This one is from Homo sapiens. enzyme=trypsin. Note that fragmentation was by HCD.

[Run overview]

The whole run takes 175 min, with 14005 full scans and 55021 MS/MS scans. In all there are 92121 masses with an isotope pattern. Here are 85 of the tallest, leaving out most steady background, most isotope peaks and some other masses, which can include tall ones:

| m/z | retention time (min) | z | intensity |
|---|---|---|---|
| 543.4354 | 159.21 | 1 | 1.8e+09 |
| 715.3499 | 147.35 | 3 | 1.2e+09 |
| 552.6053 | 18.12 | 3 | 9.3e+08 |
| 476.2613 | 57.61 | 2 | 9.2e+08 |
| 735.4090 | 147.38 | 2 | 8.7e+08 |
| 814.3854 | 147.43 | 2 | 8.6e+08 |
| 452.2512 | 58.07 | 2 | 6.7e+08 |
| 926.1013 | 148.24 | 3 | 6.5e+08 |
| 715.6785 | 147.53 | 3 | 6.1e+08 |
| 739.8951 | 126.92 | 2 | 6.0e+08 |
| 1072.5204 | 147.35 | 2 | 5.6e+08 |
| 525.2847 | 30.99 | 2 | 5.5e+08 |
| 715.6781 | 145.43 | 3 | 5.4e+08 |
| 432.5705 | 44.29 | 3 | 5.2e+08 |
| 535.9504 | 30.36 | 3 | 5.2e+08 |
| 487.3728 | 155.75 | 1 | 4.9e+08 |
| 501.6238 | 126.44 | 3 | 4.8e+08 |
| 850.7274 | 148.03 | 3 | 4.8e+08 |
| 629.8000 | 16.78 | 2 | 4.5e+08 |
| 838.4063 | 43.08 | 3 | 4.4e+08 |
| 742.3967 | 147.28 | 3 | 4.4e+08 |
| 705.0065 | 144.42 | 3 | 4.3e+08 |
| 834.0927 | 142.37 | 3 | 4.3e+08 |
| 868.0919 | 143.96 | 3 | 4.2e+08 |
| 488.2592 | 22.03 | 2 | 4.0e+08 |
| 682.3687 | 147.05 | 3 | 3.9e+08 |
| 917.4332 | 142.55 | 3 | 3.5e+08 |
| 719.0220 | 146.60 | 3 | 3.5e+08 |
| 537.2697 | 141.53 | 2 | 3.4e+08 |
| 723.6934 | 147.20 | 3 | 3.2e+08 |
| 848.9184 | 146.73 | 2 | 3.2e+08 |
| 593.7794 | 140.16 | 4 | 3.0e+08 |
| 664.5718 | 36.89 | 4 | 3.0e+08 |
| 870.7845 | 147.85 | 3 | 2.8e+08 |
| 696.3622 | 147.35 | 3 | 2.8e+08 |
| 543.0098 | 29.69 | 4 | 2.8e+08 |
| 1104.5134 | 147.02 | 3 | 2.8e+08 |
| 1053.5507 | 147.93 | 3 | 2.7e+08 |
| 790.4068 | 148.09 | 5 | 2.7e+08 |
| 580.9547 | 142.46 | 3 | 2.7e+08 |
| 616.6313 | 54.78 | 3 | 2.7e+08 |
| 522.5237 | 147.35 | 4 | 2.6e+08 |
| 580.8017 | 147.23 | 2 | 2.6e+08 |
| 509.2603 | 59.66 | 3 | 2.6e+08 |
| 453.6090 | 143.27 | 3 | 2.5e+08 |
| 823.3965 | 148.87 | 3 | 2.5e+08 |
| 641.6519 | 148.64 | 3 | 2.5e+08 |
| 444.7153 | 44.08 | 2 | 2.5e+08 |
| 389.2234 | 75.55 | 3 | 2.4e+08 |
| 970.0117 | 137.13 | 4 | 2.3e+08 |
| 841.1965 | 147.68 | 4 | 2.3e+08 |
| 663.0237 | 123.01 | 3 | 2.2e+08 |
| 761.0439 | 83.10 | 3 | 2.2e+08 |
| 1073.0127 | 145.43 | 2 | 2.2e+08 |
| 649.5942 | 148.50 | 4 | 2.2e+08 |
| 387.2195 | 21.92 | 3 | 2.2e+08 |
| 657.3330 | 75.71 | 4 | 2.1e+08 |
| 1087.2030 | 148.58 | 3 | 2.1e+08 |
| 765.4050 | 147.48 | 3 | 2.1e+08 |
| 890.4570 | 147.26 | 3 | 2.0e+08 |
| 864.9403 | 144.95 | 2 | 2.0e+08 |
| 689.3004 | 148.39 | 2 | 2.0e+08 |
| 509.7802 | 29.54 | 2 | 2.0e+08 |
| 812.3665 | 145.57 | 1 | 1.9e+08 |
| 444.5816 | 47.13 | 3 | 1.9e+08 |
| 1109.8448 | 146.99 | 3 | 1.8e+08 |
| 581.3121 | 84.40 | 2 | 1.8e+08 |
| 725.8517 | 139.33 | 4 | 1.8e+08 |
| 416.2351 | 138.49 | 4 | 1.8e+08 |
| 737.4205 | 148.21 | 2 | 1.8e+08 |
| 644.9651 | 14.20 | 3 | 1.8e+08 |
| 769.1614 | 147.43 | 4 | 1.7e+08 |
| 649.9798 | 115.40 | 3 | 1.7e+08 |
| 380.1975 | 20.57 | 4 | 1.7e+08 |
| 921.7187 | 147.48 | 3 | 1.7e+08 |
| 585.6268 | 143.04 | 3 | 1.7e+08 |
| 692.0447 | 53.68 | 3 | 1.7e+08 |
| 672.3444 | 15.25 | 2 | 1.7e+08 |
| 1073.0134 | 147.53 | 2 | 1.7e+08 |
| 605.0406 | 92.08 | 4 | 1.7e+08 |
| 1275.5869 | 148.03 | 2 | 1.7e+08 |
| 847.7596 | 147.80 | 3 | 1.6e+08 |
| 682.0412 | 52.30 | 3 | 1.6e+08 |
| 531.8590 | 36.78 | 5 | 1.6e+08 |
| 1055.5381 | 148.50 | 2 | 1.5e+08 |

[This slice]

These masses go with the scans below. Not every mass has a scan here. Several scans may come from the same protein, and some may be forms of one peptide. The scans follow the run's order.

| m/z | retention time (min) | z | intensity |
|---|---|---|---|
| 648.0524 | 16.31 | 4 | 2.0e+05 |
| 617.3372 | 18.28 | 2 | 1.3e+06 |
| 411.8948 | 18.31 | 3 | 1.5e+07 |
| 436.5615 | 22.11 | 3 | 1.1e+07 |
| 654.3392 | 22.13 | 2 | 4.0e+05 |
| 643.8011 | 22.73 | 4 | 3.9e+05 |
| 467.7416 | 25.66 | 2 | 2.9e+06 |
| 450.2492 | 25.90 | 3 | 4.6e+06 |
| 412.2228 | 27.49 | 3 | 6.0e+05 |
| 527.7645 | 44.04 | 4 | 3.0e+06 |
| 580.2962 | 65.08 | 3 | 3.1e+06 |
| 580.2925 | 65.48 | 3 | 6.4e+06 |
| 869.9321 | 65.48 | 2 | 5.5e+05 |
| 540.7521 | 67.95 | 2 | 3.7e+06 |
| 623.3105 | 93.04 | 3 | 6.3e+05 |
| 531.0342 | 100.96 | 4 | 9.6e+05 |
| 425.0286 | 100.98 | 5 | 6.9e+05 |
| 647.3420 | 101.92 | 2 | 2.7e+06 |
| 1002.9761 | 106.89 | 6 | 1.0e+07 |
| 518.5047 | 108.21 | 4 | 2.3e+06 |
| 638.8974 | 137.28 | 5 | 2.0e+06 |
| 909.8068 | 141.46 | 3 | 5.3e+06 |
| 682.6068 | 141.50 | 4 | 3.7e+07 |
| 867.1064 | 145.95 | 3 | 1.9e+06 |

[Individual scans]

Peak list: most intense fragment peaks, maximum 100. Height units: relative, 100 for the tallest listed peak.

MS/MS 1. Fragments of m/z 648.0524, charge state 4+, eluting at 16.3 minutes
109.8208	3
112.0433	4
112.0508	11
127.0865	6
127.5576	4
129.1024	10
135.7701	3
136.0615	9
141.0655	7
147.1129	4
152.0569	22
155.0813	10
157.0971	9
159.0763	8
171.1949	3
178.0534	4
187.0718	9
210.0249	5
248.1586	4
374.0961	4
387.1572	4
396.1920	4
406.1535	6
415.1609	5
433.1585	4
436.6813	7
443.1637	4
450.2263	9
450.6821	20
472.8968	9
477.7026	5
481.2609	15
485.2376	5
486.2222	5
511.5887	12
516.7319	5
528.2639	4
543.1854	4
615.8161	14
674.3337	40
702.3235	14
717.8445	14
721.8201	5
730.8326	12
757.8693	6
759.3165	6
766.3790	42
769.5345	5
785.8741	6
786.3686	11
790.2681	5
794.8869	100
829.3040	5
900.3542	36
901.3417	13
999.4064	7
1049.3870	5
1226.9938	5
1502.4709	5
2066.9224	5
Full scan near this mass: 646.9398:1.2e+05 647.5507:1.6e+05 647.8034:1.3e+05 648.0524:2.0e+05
Marked peaks: 147.1129 -> y1 | 481.2609 -> y8²⁺ | 674.3337 -> y12²⁺ | 717.8445 -> y13²⁺ | 766.3790 -> y14²⁺ | 794.8869 -> y15²⁺ | 829.3040 -> b7 | 415.1609 -> b7²⁺ | 900.3542 -> b8 | 450.6821 -> b8²⁺ | 999.4064 -> b9 | 129.1024 -> y1-H2O | 757.8693 -> y14-NH3²⁺ | 785.8741 -> y15-H2O²⁺ | 786.3686 -> y15-NH3²⁺ | 406.1535 -> b7-H2O²⁺ | 127.0865 -> internal GP-CO | 155.0813 -> internal GP | 157.0971 -> internal VG | 543.1854 -> internal EHM(ox)E
Best hit: AEHM(ox)ETNAVGPSPSSDTRQGRSEK picked at isotope +2
Match probability: 90%
Close rivals: none close
Source protein: Myosin phosphatase Rho-interacting protein (MPRIP, Q6WCQ1)

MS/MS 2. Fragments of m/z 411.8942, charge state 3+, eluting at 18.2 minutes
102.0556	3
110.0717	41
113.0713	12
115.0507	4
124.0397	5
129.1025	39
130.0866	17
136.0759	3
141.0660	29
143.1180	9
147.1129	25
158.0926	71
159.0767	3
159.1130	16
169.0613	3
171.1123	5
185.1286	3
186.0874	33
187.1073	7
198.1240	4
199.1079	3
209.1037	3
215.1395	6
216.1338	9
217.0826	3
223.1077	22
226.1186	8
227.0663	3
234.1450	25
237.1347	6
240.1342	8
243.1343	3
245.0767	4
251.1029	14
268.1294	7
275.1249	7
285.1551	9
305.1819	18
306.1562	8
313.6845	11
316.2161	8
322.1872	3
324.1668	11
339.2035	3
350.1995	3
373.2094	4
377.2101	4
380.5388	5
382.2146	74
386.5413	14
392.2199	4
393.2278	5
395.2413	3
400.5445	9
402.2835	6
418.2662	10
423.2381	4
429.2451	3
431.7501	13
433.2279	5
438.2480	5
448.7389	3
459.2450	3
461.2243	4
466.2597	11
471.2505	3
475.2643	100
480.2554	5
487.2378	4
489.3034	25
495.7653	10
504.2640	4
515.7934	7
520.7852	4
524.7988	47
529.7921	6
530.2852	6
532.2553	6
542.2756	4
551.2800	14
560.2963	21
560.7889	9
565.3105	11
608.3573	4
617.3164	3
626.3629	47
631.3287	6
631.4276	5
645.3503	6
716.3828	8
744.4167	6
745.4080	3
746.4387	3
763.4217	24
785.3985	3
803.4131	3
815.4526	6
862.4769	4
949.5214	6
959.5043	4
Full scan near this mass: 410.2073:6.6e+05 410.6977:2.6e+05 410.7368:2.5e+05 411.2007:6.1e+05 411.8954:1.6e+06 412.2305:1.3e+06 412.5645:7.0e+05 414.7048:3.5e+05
Marked peaks: 147.1129 -> y1 | 234.1450 -> y2 | 305.1819 -> y3 | 418.2662 -> y4 | 489.3034 -> y5 | 626.3629 -> y6 | 313.6845 -> y6²⁺ | 763.4217 -> y7 | 382.2146 -> y7²⁺ | 431.7501 -> y8²⁺ | 949.5214 -> y9 | 475.2643 -> y9²⁺ | 524.7988 -> y10²⁺ | 350.1995 -> y10³⁺ | 186.0874 -> b2 | 285.1551 -> b3 | 129.1025 -> y1-H2O | 130.0866 -> y1-NH3 | 216.1338 -> y2-H2O | 608.3573 -> y6-H2O | 745.4080 -> y7-H2O | 373.2094 -> y7-H2O²⁺ | 423.2381 -> y8-NH3²⁺ | 466.2597 -> y9-H2O²⁺ | 515.7934 -> y10-H2O²⁺ | 169.0613 -> b2-NH3 | 268.1294 -> b3-NH3 | 158.0926 -> a2 | 141.0660 -> internal AS-H2O | 143.1180 -> internal AV-CO | 159.0767 -> internal AS | 159.1130 -> internal VS-CO | 171.1123 -> internal AV | 185.1286 -> internal AL | 187.1073 -> internal VS | 209.1037 -> internal HA | 237.1347 -> internal VH | 275.1249 -> internal HH | 306.1562 -> internal SVH-H2O | 322.1872 -> internal HAL | 324.1668 -> internal SVH | 393.2278 -> internal HALA | 459.2450 -> internal HHAL | 461.2243 -> internal SVHH | 110.0717 -> imm. H
Best hit: NAVSVHHALASK
Match probability: 99%
Close rivals: none close
Source protein: PH and SEC7 domain-containing protein 3 (PSD3, Q9NYI0)

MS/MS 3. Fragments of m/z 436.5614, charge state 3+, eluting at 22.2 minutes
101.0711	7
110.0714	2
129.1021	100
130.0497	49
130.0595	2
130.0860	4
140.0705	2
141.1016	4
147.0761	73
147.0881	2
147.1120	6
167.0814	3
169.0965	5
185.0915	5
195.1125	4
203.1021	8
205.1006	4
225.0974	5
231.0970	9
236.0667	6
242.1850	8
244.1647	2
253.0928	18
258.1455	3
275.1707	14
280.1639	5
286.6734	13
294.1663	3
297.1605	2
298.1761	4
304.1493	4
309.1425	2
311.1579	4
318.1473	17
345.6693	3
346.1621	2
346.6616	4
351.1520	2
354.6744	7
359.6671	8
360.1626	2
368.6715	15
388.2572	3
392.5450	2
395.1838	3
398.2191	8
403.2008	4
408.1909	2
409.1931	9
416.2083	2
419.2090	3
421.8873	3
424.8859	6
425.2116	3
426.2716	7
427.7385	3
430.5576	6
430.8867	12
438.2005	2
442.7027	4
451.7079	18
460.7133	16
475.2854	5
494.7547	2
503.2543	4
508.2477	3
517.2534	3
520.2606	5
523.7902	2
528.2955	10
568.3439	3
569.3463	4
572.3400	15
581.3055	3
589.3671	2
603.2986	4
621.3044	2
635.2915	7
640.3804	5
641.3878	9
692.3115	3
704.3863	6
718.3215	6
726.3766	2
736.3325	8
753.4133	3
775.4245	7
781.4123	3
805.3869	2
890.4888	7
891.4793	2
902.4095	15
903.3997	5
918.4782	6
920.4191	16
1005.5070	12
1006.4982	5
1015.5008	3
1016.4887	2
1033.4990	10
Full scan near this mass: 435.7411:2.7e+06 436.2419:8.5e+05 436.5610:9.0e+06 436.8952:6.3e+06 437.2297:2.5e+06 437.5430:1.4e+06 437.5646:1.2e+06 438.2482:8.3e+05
Marked peaks: 147.0761 -> y1 | 275.1707 -> y2 | 388.2572 -> y3 | 475.2854 -> y4 | 572.3400 -> y5 | 286.6734 -> y5²⁺ | 528.2955 -> y9²⁺ | 398.2191 -> y10³⁺ | 253.0928 -> b2 | 409.1931 -> b3 | 205.1006 -> b3²⁺ | 635.2915 -> b5 | 318.1473 -> b5²⁺ | 736.3325 -> b6 | 368.6715 -> b6²⁺ | 920.4191 -> b8 | 460.7133 -> b8²⁺ | 1033.4990 -> b9 | 517.2534 -> b9²⁺ | 581.3055 -> b10²⁺ | 130.0497 -> y1-NH3 | 258.1455 -> y2-NH3 | 309.1425 -> b5-H2O²⁺ | 718.3215 -> b6-H2O | 359.6671 -> b6-H2O²⁺ | 360.1626 -> b6-NH3²⁺ | 408.1909 -> b7-H2O²⁺ | 902.4095 -> b8-H2O | 903.3997 -> b8-NH3 | 451.7079 -> b8-H2O²⁺ | 1015.5008 -> b9-H2O | 508.2477 -> b9-H2O²⁺ | 225.0974 -> a2 | 1005.5070 -> a9 | 430.5576 -> prec-H2O³⁺ | 430.8867 -> prec-NH3³⁺ | 167.0814 -> internal PS-H2O | 185.0915 -> internal PS | 203.1021 -> internal ET-CO | 231.0970 -> internal ET | 242.1850 -> internal IK | 280.1639 -> internal PSI-H2O | 294.1663 -> internal HR | 298.1761 -> internal PSI | 426.2716 -> internal PSIK | 520.2606 -> internal HRPE | 101.0711 -> imm. Q | 110.0714 -> imm. H
Best hit: DHRPETPSIKQ
Match probability: 99%
Close rivals: none close
Source protein: PH and SEC7 domain-containing protein 3 (PSD3, Q9NYI0)

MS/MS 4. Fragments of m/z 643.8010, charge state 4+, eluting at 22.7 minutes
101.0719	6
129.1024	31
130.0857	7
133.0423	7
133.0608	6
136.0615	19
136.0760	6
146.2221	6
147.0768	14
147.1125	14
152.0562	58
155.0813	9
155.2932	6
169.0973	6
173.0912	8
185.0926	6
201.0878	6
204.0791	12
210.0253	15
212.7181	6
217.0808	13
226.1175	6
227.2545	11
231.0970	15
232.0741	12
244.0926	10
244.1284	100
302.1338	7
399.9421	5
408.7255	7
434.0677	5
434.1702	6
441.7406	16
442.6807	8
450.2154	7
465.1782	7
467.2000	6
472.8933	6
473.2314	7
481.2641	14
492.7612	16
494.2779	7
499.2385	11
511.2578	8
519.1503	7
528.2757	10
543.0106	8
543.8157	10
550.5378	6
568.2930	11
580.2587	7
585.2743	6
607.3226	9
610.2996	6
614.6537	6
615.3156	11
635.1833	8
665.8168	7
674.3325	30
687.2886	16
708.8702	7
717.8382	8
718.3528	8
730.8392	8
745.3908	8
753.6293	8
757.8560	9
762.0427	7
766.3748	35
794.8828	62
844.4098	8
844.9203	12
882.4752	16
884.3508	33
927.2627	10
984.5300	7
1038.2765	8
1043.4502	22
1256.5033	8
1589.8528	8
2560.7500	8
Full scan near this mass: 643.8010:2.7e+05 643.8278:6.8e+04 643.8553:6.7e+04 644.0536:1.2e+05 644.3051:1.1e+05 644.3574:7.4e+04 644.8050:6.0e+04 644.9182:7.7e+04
Marked peaks: 147.1125 -> y1 | 481.2641 -> y8²⁺ | 674.3325 -> y12²⁺ | 717.8382 -> y13²⁺ | 766.3748 -> y14²⁺ | 511.2578 -> y14³⁺ | 794.8828 -> y15²⁺ | 844.4098 -> y16²⁺ | 201.0878 -> b2 | 884.3508 -> b8 | 442.6807 -> b8²⁺ | 129.1024 -> y1-H2O | 130.0857 -> y1-NH3 | 665.8168 -> y12-NH3²⁺ | 757.8560 -> y14-NH3²⁺ | 434.1702 -> b8-NH3²⁺ | 173.0912 -> a2 | 101.0719 -> imm. Q
Best hit: AEHMETNAVGPSPSSDTRQGRSEK picked at isotope +1
Match probability: 90%
Close rivals: none close
Source protein: Myosin phosphatase Rho-interacting protein (MPRIP, Q6WCQ1)

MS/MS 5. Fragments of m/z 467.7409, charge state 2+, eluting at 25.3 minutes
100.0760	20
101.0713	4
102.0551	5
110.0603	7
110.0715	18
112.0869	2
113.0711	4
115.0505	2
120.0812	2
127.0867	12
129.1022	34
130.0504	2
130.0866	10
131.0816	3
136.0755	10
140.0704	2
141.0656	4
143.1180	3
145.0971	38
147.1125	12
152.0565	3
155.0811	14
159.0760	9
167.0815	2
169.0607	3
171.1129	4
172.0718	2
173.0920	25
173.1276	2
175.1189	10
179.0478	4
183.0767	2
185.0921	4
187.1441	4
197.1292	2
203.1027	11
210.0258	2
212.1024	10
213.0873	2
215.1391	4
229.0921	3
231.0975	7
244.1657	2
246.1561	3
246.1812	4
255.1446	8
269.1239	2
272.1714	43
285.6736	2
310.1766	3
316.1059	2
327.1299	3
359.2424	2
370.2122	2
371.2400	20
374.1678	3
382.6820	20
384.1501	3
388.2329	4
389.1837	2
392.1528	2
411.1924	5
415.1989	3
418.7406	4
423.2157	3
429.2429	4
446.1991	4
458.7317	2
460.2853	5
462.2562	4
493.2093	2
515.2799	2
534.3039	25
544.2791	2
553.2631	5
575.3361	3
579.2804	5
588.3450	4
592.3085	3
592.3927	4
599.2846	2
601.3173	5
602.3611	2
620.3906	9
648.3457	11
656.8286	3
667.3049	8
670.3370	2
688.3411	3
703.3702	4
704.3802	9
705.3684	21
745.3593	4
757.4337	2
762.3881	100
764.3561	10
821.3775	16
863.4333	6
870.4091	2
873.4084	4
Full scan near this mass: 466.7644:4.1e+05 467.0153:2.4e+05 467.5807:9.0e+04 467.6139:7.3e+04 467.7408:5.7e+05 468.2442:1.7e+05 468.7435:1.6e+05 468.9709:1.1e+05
Marked peaks: 175.1189 -> y1 | 272.1714 -> y2 | 371.2400 -> y3 | 534.3039 -> y4 | 648.3457 -> y5 | 705.3684 -> y6 | 762.3881 -> y7 | 863.4333 -> y8 | 173.0920 -> b2 | 255.1446 -> y2-NH3 | 688.3411 -> y6-NH3 | 745.3593 -> y7-NH3 | 423.2157 -> y8-H2O²⁺ | 155.0811 -> b2-H2O | 212.1024 -> b3-H2O | 269.1239 -> b4-H2O | 384.1501 -> b5-NH3 | 145.0971 -> a2 | 458.7317 -> prec-H2O²⁺ | 115.0505 -> internal GG | 131.0816 -> internal TG-CO | 141.0656 -> internal TG-H2O | 159.0760 -> internal TG | 172.0718 -> internal GN | 197.1292 -> internal VP | 229.0921 -> internal GGN | 112.0869 -> imm. R-NH3 | 136.0755 -> imm. Y
Best hit: ATGGNYVPR
Match probability: 99%
Close rivals: none close
Source protein: Tubulin beta-4A chain (TUBB4A, P04350)

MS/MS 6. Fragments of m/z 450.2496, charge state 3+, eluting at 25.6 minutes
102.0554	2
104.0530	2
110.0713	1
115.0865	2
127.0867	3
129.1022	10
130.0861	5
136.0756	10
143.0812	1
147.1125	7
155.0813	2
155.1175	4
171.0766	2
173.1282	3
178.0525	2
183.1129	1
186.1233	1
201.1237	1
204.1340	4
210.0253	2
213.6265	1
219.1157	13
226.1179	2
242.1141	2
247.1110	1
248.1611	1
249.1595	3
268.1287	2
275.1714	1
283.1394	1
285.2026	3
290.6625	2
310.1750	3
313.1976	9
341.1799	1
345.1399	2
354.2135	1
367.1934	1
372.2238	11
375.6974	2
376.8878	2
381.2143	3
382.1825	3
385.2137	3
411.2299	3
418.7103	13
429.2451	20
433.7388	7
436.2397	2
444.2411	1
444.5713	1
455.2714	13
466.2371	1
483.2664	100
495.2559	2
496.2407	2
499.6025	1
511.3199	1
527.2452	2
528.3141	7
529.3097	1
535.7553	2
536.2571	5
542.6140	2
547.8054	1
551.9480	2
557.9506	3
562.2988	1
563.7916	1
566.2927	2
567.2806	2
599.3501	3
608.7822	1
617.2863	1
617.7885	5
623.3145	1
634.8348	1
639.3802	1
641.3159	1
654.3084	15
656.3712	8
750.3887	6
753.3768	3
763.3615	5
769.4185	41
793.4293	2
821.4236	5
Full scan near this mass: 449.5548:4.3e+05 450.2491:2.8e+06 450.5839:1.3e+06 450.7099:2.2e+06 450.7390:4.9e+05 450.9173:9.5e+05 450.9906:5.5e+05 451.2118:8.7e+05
Marked peaks: 147.1125 -> y1 | 275.1714 -> y2 | 483.2664 -> y4 | 290.6625 -> y5²⁺ | 529.3097 -> y10²⁺ | 769.4185 -> b7 | 129.1022 -> y1-H2O | 130.0861 -> y1-NH3 | 466.2371 -> y4-NH3 | 444.2411 -> prec-H2O³⁺ | 444.5713 -> prec-NH3³⁺ | 110.0713 -> imm. H | 136.0756 -> imm. Y
Best hit: YQAPPIVPAHQK
Match probability: 75%
Close rivals: other - 25%
Source protein: ATPase family AAA domain-containing protein 2B (ATAD2B, Q9ULI0), if the peptide is right

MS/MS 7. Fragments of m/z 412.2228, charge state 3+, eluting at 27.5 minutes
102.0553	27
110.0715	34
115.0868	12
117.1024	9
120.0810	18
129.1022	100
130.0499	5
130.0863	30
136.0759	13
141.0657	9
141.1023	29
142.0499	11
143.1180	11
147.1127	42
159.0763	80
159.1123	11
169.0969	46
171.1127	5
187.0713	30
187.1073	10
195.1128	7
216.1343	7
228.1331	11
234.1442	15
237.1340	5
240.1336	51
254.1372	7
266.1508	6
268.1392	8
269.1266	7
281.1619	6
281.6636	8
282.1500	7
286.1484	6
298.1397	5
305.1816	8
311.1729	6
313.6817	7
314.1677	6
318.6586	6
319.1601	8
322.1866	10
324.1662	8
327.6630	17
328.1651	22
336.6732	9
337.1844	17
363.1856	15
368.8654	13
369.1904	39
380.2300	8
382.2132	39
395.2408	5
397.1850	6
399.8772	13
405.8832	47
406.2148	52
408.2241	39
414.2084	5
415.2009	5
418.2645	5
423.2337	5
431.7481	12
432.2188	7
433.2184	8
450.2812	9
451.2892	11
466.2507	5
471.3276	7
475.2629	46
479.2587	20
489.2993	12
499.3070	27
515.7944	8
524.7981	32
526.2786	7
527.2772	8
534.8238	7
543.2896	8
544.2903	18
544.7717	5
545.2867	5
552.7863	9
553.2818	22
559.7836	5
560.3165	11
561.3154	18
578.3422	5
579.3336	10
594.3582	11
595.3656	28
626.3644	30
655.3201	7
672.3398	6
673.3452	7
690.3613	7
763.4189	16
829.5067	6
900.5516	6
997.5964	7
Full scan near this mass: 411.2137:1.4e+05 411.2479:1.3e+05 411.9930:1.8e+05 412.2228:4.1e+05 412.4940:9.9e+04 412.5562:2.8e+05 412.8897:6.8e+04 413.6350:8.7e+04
Against scan 2, the neutral mass is about 0.99 Da heavier. Shared peaks include that scan's y5, y6, y6²⁺, y7, y7²⁺, y8²⁺, y9²⁺ and y10²⁺. Shifted by that mass: that scan's b2 to 187.0713.
Marked peaks: 147.1127 -> y1 | 234.1442 -> y2 | 305.1816 -> y3 | 418.2645 -> y4 | 489.2993 -> y5 | 626.3644 -> y6 | 313.6817 -> y6²⁺ | 763.4189 -> y7 | 382.2132 -> y7²⁺ | 431.7481 -> y8²⁺ | 475.2629 -> y9²⁺ | 524.7981 -> y10²⁺ | 560.3165 -> y11²⁺ | 187.0713 -> b2 | 544.7717 -> b11²⁺ | 129.1022 -> y1-H2O | 130.0863 -> y1-NH3 | 216.1343 -> y2-H2O | 423.2337 -> y8-NH3²⁺ | 515.7944 -> y10-H2O²⁺ | 159.0763 -> a2 | 406.2148 -> prec-H2O³⁺ | 322.1866 -> internal HAL | 324.1662 -> internal SVH | 110.0715 -> imm. H
Best hit: N(deam)AVSVHHALASK
Match probability: 99%
Close rivals: none close
Source protein: PH and SEC7 domain-containing protein 3 (PSD3, Q9NYI0)

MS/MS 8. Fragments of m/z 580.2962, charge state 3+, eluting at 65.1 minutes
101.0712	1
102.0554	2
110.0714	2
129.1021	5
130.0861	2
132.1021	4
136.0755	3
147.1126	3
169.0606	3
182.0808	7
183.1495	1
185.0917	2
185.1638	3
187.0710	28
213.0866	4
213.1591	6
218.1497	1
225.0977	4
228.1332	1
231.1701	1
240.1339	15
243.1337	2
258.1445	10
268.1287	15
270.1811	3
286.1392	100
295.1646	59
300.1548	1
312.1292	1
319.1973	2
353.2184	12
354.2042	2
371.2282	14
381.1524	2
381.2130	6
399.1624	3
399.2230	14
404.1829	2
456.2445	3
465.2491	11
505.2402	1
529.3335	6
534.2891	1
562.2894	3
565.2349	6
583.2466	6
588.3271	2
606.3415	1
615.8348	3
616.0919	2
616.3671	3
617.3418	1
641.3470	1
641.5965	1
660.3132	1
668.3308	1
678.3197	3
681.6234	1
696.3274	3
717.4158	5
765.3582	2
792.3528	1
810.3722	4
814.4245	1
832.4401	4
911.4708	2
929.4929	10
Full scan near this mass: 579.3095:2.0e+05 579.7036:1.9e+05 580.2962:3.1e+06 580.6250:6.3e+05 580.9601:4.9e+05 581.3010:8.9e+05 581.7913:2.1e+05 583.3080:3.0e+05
Marked peaks: 147.1126 -> y1 | 218.1497 -> y2 | 319.1973 -> y3 | 529.3335 -> y5 | 616.3671 -> y6 | 717.4158 -> y7 | 832.4401 -> y8 | 929.4929 -> y9 | 465.2491 -> y9²⁺ | 225.0977 -> b2 | 312.1292 -> b3 | 399.1624 -> b4 | 583.2466 -> b6 | 696.3274 -> b7 | 810.3722 -> b8 | 129.1021 -> y1-H2O | 130.0861 -> y1-NH3 | 814.4245 -> y8-H2O | 456.2445 -> y9-H2O²⁺ | 381.1524 -> b4-H2O | 565.2349 -> b6-H2O | 678.3197 -> b7-H2O | 668.3308 -> a7 | 268.1287 -> internal TSP-H2O | 286.1392 -> internal TSP | 399.2230 -> internal TSPI | 110.0714 -> imm. H
Best hit: SHSSPSLNPDTSPITAK
Match probability: 90%
Close rivals: none close
Source protein: PH and SEC7 domain-containing protein 3 (PSD3, Q9NYI0)

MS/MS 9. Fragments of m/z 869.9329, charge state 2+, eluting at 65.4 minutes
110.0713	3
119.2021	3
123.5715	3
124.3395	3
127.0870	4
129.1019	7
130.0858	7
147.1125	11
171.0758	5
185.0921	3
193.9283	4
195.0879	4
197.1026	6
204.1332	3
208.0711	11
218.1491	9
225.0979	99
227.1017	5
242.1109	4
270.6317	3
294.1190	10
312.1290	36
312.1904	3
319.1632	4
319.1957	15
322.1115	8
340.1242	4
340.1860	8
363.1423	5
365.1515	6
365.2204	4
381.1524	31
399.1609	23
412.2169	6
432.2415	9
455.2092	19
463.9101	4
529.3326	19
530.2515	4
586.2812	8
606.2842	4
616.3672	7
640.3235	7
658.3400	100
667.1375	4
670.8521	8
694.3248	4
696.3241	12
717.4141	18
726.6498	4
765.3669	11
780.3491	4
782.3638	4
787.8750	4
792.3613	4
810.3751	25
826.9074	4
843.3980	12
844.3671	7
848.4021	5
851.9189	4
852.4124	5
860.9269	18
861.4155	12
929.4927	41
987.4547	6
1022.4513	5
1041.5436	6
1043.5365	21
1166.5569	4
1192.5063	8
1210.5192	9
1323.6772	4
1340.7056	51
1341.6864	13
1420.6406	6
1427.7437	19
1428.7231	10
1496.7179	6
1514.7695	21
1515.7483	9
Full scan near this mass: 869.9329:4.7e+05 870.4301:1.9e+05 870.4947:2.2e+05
Same neutral mass as scan 8, at another charge and at about the same time. Recurring here: scan 8's b8, y1, y2, y3, y5, y6, y7 and y9.
Marked peaks: 147.1125 -> y1 | 218.1491 -> y2 | 319.1957 -> y3 | 529.3326 -> y5 | 616.3672 -> y6 | 717.4141 -> y7 | 929.4927 -> y9 | 1043.5365 -> y10 | 1340.7056 -> y13 | 670.8521 -> y13²⁺ | 1427.7437 -> y14 | 1514.7695 -> y15 | 225.0979 -> b2 | 312.1290 -> b3 | 399.1609 -> b4 | 696.3241 -> b7 | 810.3751 -> b8 | 1022.4513 -> b10 | 1210.5192 -> b12 | 129.1019 -> y1-H2O | 130.0858 -> y1-NH3 | 1323.6772 -> y13-NH3 | 294.1190 -> b3-H2O | 381.1524 -> b4-H2O | 792.3613 -> b8-H2O | 1192.5063 -> b12-H2O | 787.8750 -> b16-H2O²⁺ | 197.1026 -> a2 | 860.9269 -> prec-H2O²⁺ | 861.4155 -> prec-NH3²⁺ | 185.0921 -> internal SP | 312.1904 -> internal PIT | 412.2169 -> internal PSLN | 110.0713 -> imm. H
Best hit: SHSSPSLNPDTSPITAK
Match probability: 99%
Close rivals: none close
Source protein: PH and SEC7 domain-containing protein 3 (PSD3, Q9NYI0)

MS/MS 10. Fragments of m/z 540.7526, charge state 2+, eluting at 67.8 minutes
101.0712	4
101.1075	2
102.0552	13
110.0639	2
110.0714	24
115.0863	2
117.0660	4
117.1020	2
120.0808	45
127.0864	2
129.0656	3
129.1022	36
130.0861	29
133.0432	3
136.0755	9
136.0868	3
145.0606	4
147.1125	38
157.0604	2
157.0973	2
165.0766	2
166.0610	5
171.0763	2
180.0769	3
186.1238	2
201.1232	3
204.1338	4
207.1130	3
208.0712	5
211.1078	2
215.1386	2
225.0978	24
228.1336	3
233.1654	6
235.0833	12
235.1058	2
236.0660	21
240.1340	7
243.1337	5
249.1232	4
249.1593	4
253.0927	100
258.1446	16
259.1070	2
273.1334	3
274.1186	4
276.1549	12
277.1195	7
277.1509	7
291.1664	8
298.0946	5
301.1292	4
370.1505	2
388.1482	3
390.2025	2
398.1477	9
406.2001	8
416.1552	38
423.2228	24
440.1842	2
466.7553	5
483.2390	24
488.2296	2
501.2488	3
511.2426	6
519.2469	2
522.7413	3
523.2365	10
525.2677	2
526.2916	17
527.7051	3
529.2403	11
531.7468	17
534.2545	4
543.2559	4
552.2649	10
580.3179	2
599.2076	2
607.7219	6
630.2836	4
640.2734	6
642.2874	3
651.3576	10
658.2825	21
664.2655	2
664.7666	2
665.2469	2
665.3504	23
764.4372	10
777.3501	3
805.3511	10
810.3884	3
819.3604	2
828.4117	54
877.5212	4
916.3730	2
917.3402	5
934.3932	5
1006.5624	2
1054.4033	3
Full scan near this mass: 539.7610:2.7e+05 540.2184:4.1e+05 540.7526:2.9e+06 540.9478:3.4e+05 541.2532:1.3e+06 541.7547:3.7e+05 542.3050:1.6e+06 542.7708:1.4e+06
Marked peaks: 147.1125 -> y1 | 276.1549 -> y2 | 423.2228 -> y3 | 552.2649 -> y4 | 665.3504 -> y5 | 828.4117 -> y6 | 483.2390 -> y7²⁺ | 253.0927 -> b2 | 416.1552 -> b3 | 529.2403 -> b4 | 658.2825 -> b5 | 805.3511 -> b6 | 934.3932 -> b7 | 129.1022 -> y1-H2O | 130.0861 -> y1-NH3 | 258.1446 -> y2-H2O | 406.2001 -> y3-NH3 | 534.2545 -> y4-H2O | 235.0833 -> b2-H2O | 398.1477 -> b3-H2O | 640.2734 -> b5-H2O | 916.3730 -> b7-H2O | 225.0978 -> a2 | 630.2836 -> a5 | 777.3501 -> a6 | 531.7468 -> prec-H2O²⁺ | 215.1386 -> internal LE-CO | 243.1337 -> internal LE | 249.1232 -> internal EF-CO | 259.1070 -> internal EF-H2O | 273.1334 -> internal HY-CO | 277.1195 -> internal EF | 301.1292 -> internal HY | 390.2025 -> internal LEF | 519.2469 -> internal LEFE | 543.2559 -> internal HYLE | 101.1075 -> imm. K | 102.0552 -> imm. E | 110.0714 -> imm. H | 120.0808 -> imm. F | 136.0755 -> imm. Y
Best hit: DHYLEFEK
Match probability: 99%
Close rivals: none close
Source protein: PH and SEC7 domain-containing protein 3 (PSD3, Q9NYI0)

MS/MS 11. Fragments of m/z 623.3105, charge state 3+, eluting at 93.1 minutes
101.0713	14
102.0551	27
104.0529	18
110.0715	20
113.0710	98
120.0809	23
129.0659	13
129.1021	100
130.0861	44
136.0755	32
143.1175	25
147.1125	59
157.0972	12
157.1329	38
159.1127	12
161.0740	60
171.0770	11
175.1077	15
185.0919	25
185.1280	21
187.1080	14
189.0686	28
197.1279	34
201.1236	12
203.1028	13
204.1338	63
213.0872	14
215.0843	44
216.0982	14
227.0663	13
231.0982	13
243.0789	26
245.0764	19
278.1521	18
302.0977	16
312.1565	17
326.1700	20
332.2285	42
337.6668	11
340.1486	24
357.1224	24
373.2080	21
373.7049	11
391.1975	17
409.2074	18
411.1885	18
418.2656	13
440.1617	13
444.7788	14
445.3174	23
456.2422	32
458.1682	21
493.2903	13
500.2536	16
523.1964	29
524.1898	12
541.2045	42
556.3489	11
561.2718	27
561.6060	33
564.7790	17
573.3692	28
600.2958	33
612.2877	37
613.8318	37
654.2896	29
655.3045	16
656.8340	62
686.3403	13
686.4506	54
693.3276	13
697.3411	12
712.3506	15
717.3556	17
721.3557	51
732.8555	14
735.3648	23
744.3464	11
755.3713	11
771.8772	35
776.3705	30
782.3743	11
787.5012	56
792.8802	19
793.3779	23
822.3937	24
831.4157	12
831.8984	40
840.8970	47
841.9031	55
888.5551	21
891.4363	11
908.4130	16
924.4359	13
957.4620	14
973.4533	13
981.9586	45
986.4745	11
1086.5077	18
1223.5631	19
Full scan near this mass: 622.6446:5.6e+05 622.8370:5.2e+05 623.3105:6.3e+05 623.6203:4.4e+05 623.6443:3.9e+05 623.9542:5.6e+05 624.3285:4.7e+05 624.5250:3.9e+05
Marked peaks: 147.1125 -> y1 | 456.2422 -> y4 | 500.2536 -> y8²⁺ | 564.7790 -> y9²⁺ | 600.2958 -> y10²⁺ | 656.8340 -> y11²⁺ | 721.3557 -> y12²⁺ | 771.8772 -> y13²⁺ | 822.3937 -> y14²⁺ | 326.1700 -> b3 | 755.3713 -> b13²⁺ | 129.1021 -> y1-H2O | 130.0861 -> y1-NH3 | 712.3506 -> y12-H2O²⁺ | 409.2074 -> b4-H2O | 197.1279 -> a2 | 101.0713 -> imm. Q | 102.0551 -> imm. E | 110.0715 -> imm. H | 136.0755 -> imm. Y
Best hit: (pyro)-QITTELAEHRSYPPDK
Match probability: 99%
Close rivals: none close
Source protein: PH and SEC7 domain-containing protein 3 (PSD3, Q9NYI0)

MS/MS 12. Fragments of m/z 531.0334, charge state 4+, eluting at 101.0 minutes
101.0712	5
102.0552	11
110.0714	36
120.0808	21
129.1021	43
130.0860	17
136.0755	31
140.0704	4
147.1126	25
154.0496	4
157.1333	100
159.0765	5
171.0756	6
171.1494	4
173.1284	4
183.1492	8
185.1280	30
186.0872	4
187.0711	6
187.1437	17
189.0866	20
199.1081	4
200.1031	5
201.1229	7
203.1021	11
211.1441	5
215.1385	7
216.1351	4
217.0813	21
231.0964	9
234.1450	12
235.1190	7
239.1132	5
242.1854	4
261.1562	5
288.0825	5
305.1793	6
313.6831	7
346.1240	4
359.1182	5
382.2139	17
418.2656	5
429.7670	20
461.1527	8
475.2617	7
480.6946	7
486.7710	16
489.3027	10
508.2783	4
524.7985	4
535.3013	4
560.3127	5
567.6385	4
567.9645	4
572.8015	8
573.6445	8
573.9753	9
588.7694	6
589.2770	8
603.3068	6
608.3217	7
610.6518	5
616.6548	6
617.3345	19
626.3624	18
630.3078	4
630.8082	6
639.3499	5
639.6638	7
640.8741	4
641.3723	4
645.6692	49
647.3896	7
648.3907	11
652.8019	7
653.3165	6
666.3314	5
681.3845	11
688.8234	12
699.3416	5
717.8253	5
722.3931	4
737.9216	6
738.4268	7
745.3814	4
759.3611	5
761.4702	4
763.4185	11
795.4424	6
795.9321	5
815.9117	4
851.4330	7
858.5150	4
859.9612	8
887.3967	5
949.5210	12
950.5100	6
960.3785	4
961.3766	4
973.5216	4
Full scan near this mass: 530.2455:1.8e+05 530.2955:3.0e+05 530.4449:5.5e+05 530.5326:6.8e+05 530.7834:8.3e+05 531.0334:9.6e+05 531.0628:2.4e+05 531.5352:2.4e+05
Marked peaks: 147.1126 -> y1 | 234.1450 -> y2 | 305.1793 -> y3 | 418.2656 -> y4 | 489.3027 -> y5 | 626.3624 -> y6 | 313.6831 -> y6²⁺ | 763.4185 -> y7 | 382.2139 -> y7²⁺ | 949.5210 -> y9 | 475.2617 -> y9²⁺ | 524.7985 -> y10²⁺ | 560.3127 -> y11²⁺ | 617.3345 -> y12²⁺ | 681.3845 -> y13²⁺ | 737.9216 -> y14²⁺ | 795.4424 -> y15²⁺ | 859.9612 -> y16²⁺ | 573.6445 -> y16³⁺ | 616.6548 -> y17³⁺ | 645.6692 -> y18³⁺ | 185.1280 -> b2 | 815.9117 -> b15²⁺ | 851.4330 -> b16²⁺ | 129.1021 -> y1-H2O | 130.0860 -> y1-NH3 | 216.1351 -> y2-H2O | 201.1229 -> y4-NH3²⁺ | 157.1333 -> a2 | 159.0765 -> internal AS | 186.0872 -> internal NA | 189.0866 -> internal SE-CO | 217.0813 -> internal SE | 242.1854 -> internal LK | 346.1240 -> internal SEE | 461.1527 -> internal SEED | 102.0552 -> imm. E | 110.0714 -> imm. H | 573.9753 -> y16³⁺ isotope | 738.4268 -> y14²⁺ isotope
Best hit: ALSEEDLKNAVSVHHALASK picked at isotope +2
Match probability: 99%
Close rivals: none close
Source protein: PH and SEC7 domain-containing protein 3 (PSD3, Q9NYI0)

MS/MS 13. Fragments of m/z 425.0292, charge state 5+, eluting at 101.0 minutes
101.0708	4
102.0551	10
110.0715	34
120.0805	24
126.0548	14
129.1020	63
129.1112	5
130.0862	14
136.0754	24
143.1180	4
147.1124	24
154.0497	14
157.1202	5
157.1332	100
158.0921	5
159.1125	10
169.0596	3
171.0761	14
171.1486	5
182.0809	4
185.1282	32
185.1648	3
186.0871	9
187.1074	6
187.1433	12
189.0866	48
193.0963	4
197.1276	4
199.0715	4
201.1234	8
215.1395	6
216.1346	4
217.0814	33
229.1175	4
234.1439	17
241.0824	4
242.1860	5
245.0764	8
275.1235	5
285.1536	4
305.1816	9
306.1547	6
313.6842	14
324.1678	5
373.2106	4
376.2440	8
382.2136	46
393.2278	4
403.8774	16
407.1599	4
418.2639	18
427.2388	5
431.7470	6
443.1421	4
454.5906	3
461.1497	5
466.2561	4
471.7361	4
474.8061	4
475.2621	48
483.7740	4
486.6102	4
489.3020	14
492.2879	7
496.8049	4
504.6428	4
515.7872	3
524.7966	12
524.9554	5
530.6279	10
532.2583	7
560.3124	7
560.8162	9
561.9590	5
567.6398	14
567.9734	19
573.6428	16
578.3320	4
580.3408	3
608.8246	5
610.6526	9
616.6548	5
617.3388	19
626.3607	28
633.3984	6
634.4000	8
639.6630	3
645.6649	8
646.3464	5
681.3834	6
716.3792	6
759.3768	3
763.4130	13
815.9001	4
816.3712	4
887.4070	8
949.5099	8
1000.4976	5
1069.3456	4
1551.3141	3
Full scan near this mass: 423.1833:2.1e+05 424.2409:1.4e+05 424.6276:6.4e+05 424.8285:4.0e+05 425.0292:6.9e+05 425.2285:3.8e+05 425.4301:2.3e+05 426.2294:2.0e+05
Marked peaks: 147.1124 -> y1 | 234.1439 -> y2 | 305.1816 -> y3 | 418.2639 -> y4 | 489.3020 -> y5 | 626.3607 -> y6 | 313.6842 -> y6²⁺ | 763.4130 -> y7 | 382.2136 -> y7²⁺ | 431.7470 -> y8²⁺ | 949.5099 -> y9 | 475.2621 -> y9²⁺ | 524.7966 -> y10²⁺ | 560.3124 -> y11²⁺ | 617.3388 -> y12²⁺ | 681.3834 -> y13²⁺ | 454.5906 -> y13³⁺ | 492.2879 -> y14³⁺ | 530.6279 -> y15³⁺ | 573.6428 -> y16³⁺ | 616.6548 -> y17³⁺ | 645.6649 -> y18³⁺ | 185.1282 -> b2 | 1000.4976 -> b9 | 815.9001 -> b15²⁺ | 129.1020 -> y1-H2O | 130.0862 -> y1-NH3 | 216.1346 -> y2-H2O | 201.1234 -> y4-NH3²⁺ | 373.2106 -> y7-H2O²⁺ | 466.2561 -> y9-H2O²⁺ | 515.7872 -> y10-H2O²⁺ | 608.8246 -> y12-NH3²⁺ | 157.1332 -> a2 | 158.0921 -> internal NA-CO | 159.1125 -> internal VS-CO | 186.0871 -> internal NA | 187.1074 -> internal VS | 189.0866 -> internal SE-CO | 199.0715 -> internal SE-H2O | 217.0814 -> internal SE | 229.1175 -> internal DL | 242.1860 -> internal LK | 245.0764 -> internal ED | 275.1235 -> internal HH | 285.1536 -> internal NAV | 306.1547 -> internal SVH-H2O | 324.1678 -> internal SVH | 461.1497 -> internal SEED | 102.0551 -> imm. E | 110.0715 -> imm. H | 560.8162 -> y11²⁺ isotope
Best hit: ALSEEDLKNAVSVHHALASK picked at isotope +2
Match probability: 99%
Close rivals: none close
Source protein: PH and SEC7 domain-containing protein 3 (PSD3, Q9NYI0)

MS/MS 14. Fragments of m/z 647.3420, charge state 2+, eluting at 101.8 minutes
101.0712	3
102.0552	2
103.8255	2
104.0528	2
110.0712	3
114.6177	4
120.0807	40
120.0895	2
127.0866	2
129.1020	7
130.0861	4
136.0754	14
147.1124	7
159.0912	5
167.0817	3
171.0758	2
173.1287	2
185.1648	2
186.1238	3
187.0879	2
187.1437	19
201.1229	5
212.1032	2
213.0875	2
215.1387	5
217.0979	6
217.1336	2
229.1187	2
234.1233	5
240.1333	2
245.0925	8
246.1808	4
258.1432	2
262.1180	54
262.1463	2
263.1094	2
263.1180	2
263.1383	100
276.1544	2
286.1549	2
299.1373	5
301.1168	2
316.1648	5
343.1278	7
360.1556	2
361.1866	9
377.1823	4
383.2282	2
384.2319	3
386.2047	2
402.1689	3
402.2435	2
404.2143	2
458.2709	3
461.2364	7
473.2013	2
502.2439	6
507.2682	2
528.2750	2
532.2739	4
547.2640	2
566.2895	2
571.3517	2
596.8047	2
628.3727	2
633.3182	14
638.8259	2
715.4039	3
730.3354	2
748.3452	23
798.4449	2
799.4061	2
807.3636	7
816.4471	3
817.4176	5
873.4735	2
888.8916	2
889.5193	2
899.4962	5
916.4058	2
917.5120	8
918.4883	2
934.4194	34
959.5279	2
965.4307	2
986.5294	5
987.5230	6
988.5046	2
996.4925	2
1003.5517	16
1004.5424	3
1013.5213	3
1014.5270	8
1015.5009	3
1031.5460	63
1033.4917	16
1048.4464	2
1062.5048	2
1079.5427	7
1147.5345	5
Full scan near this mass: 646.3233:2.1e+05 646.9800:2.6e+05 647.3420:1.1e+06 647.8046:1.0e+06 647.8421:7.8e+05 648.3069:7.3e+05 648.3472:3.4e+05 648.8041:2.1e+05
Marked peaks: 263.1383 -> y2 | 377.1823 -> y3 | 1079.5427 -> y10 | 215.1387 -> b2 | 458.2709 -> b4 | 571.3517 -> b5 | 628.3727 -> b6 | 715.4039 -> b7 | 816.4471 -> b8 | 917.5120 -> b9 | 1031.5460 -> b10 | 360.1556 -> y3-NH3 | 1062.5048 -> y10-NH3 | 798.4449 -> b8-H2O | 899.4962 -> b9-H2O | 1013.5213 -> b10-H2O | 1014.5270 -> b10-NH3 | 507.2682 -> b10-H2O²⁺ | 187.1437 -> a2 | 1003.5517 -> a10 | 638.8259 -> prec-NH3²⁺ | 173.1287 -> internal IS-CO | 201.1229 -> internal IS | 212.1032 -> internal NP | 240.1333 -> internal IGS-H2O | 258.1432 -> internal IGS | 120.0807 -> imm. F
Best hit: TISRIGSTTNPF
Match probability: 99%
Close rivals: none close
Source protein: PH and SEC7 domain-containing protein 3 (PSD3, Q9NYI0)

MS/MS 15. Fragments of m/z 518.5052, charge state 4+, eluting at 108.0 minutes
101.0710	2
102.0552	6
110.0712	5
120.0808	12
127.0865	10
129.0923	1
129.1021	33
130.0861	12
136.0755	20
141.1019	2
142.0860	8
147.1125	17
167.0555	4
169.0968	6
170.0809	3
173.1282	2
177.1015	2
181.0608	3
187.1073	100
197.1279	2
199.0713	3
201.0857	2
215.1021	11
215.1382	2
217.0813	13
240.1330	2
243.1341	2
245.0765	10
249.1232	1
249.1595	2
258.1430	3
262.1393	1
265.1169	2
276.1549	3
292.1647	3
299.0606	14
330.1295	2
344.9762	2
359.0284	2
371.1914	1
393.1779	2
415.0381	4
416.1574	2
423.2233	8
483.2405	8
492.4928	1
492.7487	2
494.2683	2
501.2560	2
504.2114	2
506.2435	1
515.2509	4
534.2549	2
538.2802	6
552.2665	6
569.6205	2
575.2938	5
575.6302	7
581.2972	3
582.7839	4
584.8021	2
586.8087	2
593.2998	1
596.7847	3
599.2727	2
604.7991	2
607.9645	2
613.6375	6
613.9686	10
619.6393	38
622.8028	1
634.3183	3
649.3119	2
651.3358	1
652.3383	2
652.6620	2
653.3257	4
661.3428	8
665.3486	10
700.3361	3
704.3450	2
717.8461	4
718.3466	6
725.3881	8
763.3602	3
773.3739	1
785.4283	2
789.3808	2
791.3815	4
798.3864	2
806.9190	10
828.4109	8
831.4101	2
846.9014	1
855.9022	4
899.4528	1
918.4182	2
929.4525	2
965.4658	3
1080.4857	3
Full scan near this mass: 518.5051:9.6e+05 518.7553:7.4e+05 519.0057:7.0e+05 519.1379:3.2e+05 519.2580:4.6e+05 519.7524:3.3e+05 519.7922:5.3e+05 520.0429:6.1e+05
Compared with scan 10, the neutral mass is about 990.50 Da heavier. Shared peaks include that scan's y1, y2, y3, y4, y5, y6 and y7²⁺.
Marked peaks: 147.1125 -> y1 | 276.1549 -> y2 | 423.2233 -> y3 | 552.2665 -> y4 | 665.3486 -> y5 | 828.4109 -> y6 | 965.4658 -> y7 | 483.2405 -> y7²⁺ | 604.7991 -> y9²⁺ | 661.3428 -> y10²⁺ | 725.3881 -> y11²⁺ | 806.9190 -> y12²⁺ | 538.2802 -> y12³⁺ | 581.2972 -> y13³⁺ | 619.6393 -> y14³⁺ | 652.6620 -> y15³⁺ | 215.1021 -> b2 | 330.1295 -> b3 | 129.1021 -> y1-H2O | 130.0861 -> y1-NH3 | 258.1430 -> y2-H2O | 534.2549 -> y4-H2O | 652.3383 -> y10-H2O²⁺ | 187.1073 -> a2 | 215.1382 -> internal LE-CO | 217.0813 -> internal DE-CO | 243.1341 -> internal LE | 245.0765 -> internal DE | 292.1647 -> internal YK | 416.1574 -> internal DHY | 494.2683 -> internal LKDH | 102.0552 -> imm. E | 110.0712 -> imm. H | 120.0808 -> imm. F | 136.0755 -> imm. Y
Best hit: DVDEYKLKDHYLEFEK
Match probability: 99%
Close rivals: none close
Source protein: PH and SEC7 domain-containing protein 3 (PSD3, Q9NYI0)

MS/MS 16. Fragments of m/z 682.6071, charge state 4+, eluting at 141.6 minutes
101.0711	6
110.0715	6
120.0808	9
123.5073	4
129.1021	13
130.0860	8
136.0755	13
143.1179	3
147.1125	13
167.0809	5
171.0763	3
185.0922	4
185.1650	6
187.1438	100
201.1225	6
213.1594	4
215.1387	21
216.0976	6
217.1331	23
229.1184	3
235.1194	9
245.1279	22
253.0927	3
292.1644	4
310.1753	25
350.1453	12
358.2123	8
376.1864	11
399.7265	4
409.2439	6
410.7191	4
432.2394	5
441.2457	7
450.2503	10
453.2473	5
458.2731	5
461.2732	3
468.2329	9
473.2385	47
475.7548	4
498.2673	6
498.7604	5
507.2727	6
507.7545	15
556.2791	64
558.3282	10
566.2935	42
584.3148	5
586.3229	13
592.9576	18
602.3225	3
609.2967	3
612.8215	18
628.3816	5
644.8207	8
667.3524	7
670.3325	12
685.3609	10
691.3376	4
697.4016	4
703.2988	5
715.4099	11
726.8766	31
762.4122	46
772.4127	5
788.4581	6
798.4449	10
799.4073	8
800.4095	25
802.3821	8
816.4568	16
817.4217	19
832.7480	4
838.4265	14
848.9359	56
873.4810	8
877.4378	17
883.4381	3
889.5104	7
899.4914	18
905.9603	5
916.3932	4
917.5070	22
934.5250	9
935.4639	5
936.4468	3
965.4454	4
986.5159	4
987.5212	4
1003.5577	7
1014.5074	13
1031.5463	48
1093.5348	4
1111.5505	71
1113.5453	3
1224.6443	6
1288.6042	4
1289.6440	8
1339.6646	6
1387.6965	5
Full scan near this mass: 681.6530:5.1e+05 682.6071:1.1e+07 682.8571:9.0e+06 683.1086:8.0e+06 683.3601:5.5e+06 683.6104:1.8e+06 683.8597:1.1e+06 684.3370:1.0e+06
Relative to scan 14, this peptide measures about 1433.73 Da heavier. The peaks in common include scan 14's b2, b4, b6, b7, b8, b9 and b10.
Marked peaks: 147.1125 -> y1 | 310.1753 -> y2 | 409.2439 -> y3 | 762.4122 -> y7 | 877.4378 -> y8 | 1014.5074 -> y9 | 507.7545 -> y9²⁺ | 1111.5505 -> y10 | 556.2791 -> y10²⁺ | 1224.6443 -> y11 | 612.8215 -> y11²⁺ | 1339.6646 -> y12 | 670.3325 -> y12²⁺ | 726.8766 -> y13²⁺ | 800.4095 -> y14²⁺ | 848.9359 -> y15²⁺ | 566.2935 -> y15³⁺ | 905.9603 -> y16²⁺ | 838.4265 -> y23³⁺ | 215.1387 -> b2 | 458.2731 -> b4 | 628.3816 -> b6 | 715.4099 -> b7 | 358.2123 -> b7²⁺ | 816.4568 -> b8 | 917.5070 -> b9 | 1031.5463 -> b10 | 129.1021 -> y1-H2O | 130.0860 -> y1-NH3 | 292.1644 -> y2-H2O | 1093.5348 -> y10-H2O | 441.2457 -> b4-NH3 | 697.4016 -> b7-H2O | 798.4449 -> b8-H2O | 399.7265 -> b8-H2O²⁺ | 899.4914 -> b9-H2O | 450.2503 -> b9-H2O²⁺ | 507.2727 -> b10-H2O²⁺ | 187.1438 -> a2 | 788.4581 -> a8 | 889.5104 -> a9 | 1003.5577 -> a10 | 201.1225 -> internal IS | 216.0976 -> internal TN | 217.1331 -> internal PF-CO | 229.1184 -> internal LD | 235.1194 -> internal PH | 245.1279 -> internal PF | 253.0927 -> internal HD | 350.1453 -> internal PHD | 376.1864 -> internal FLD | 453.2473 -> internal PNAAV | 473.2385 -> internal PFLD | 586.3229 -> internal PFLDI | 110.0715 -> imm. H | 120.0808 -> imm. F | 136.0755 -> imm. Y
Best hit: TISRIGSTTNPFLDIPHDPNAAVYK
Match probability: 99%
Close rivals: none close
Source protein: PH and SEC7 domain-containing protein 3 (PSD3, Q9NYI0)

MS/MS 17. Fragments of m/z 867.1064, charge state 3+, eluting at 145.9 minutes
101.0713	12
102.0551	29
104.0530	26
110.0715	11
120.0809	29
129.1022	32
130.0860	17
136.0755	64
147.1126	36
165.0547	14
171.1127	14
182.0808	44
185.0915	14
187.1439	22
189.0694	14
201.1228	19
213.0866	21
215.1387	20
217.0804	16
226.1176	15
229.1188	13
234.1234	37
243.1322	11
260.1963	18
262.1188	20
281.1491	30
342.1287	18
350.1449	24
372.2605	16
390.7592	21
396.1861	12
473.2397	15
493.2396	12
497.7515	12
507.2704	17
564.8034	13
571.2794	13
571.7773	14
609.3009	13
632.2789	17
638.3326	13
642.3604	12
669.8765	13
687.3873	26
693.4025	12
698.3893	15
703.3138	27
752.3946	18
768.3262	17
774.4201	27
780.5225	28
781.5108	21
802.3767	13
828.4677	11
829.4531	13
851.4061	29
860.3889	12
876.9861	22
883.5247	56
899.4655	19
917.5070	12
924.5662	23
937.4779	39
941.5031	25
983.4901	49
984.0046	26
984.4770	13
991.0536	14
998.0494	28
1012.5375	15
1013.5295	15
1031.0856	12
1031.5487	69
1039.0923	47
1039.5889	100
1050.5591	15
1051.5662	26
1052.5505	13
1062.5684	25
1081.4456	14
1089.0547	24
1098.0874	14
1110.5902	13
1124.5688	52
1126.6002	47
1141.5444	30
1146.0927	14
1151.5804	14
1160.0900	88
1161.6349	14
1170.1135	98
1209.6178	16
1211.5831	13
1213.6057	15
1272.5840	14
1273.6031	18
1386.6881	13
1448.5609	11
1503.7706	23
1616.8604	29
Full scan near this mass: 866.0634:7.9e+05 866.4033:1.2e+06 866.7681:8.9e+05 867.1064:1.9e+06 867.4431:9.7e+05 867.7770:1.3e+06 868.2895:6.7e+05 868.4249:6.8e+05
Compared with scan 16, this peptide measures about 128.10 Da lighter. Shared peaks include that scan's b2, b9 and b10. Moved by the same mass: scan 16's y3 to 281.1491 (y2 here), y12 to 1211.5831 (y11 here).
Marked peaks: 182.0808 -> y1 | 281.1491 -> y2 | 1211.5831 -> y11 | 215.1387 -> b2 | 917.5070 -> b9 | 1031.5487 -> b10 | 564.8034 -> b11²⁺ | 638.3326 -> b12²⁺ | 1503.7706 -> b14 | 752.3946 -> b14²⁺ | 1616.8604 -> b15 | 983.4901 -> b18²⁺ | 1089.0547 -> b20²⁺ | 1124.5688 -> b21²⁺ | 1160.0900 -> b22²⁺ | 1209.6178 -> b23²⁺ | 698.3893 -> b7-NH3 | 1013.5295 -> b10-H2O | 507.2704 -> b10-H2O²⁺ | 1110.5902 -> b11-H2O | 1151.5804 -> b22-NH3²⁺ | 187.1439 -> a2 | 350.1449 -> internal PHD | 473.2397 -> internal PFLD | 632.2789 -> internal PHDPNA | 110.0715 -> imm. H | 120.0809 -> imm. F | 136.0755 -> imm. Y
Best hit: TISRIGSTTNPFLDIPHDPNAAVY
Match probability: 99%
Close rivals: none close
Source protein: PH and SEC7 domain-containing protein 3 (PSD3, Q9NYI0)

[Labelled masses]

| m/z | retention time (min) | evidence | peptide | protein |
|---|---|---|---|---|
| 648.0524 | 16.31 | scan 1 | AEHM(ox)ETNAVGPSPSSDTRQGRSEK picked at isotope +2 | MPRIP |
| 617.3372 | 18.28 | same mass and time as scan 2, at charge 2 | NAVSVHHALASK | PSD3 |
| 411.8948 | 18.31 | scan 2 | NAVSVHHALASK | PSD3 |
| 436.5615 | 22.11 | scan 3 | DHRPETPSIKQ | PSD3 |
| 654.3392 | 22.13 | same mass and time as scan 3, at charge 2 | DHRPETPSIKQ | PSD3 |
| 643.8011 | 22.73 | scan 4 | AEHMETNAVGPSPSSDTRQGRSEK picked at isotope +1 | MPRIP |
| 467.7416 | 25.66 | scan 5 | ATGGNYVPR | TUBB4A |
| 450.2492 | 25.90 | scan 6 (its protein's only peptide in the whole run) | YQAPPIVPAHQK (uncertain) | ATAD2B, if the peptide is right (rests on one peptide) |
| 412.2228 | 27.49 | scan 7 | N(deam)AVSVHHALASK | PSD3 |
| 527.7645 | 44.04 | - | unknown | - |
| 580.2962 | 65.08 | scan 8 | SHSSPSLNPDTSPITAK | PSD3 |
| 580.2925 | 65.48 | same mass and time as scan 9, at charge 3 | SHSSPSLNPDTSPITAK | PSD3 |
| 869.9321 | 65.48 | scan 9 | SHSSPSLNPDTSPITAK | PSD3 |
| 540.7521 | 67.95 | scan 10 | DHYLEFEK | PSD3 |
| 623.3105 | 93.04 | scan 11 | (pyro)-QITTELAEHRSYPPDK | PSD3 |
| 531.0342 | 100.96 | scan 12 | ALSEEDLKNAVSVHHALASK picked at isotope +2 | PSD3 |
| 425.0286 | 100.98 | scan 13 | ALSEEDLKNAVSVHHALASK picked at isotope +2 | PSD3 |
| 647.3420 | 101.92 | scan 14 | TISRIGSTTNPF | PSD3 |
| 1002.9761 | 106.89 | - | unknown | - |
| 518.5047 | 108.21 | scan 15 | DVDEYKLKDHYLEFEK | PSD3 |
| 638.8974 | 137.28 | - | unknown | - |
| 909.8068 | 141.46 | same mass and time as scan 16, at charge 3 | TISRIGSTTNPFLDIPHDPNAAVYK | PSD3 |
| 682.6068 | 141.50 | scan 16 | TISRIGSTTNPFLDIPHDPNAAVYK | PSD3 |
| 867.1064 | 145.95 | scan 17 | TISRIGSTTNPFLDIPHDPNAAVY | PSD3 |

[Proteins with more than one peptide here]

- Scans 2, 3, 7, 8, 9, 10, 11, 12, 13, 14, 15, 16 and 17: 10 peptides of PH and SEC7 domain-containing protein 3 (PSD3, Q9NYI0). These scans cover residues 764-788, 836-855, 942-957, 963-978, 1009-1025 and 1035-1045 of its 1048 residues.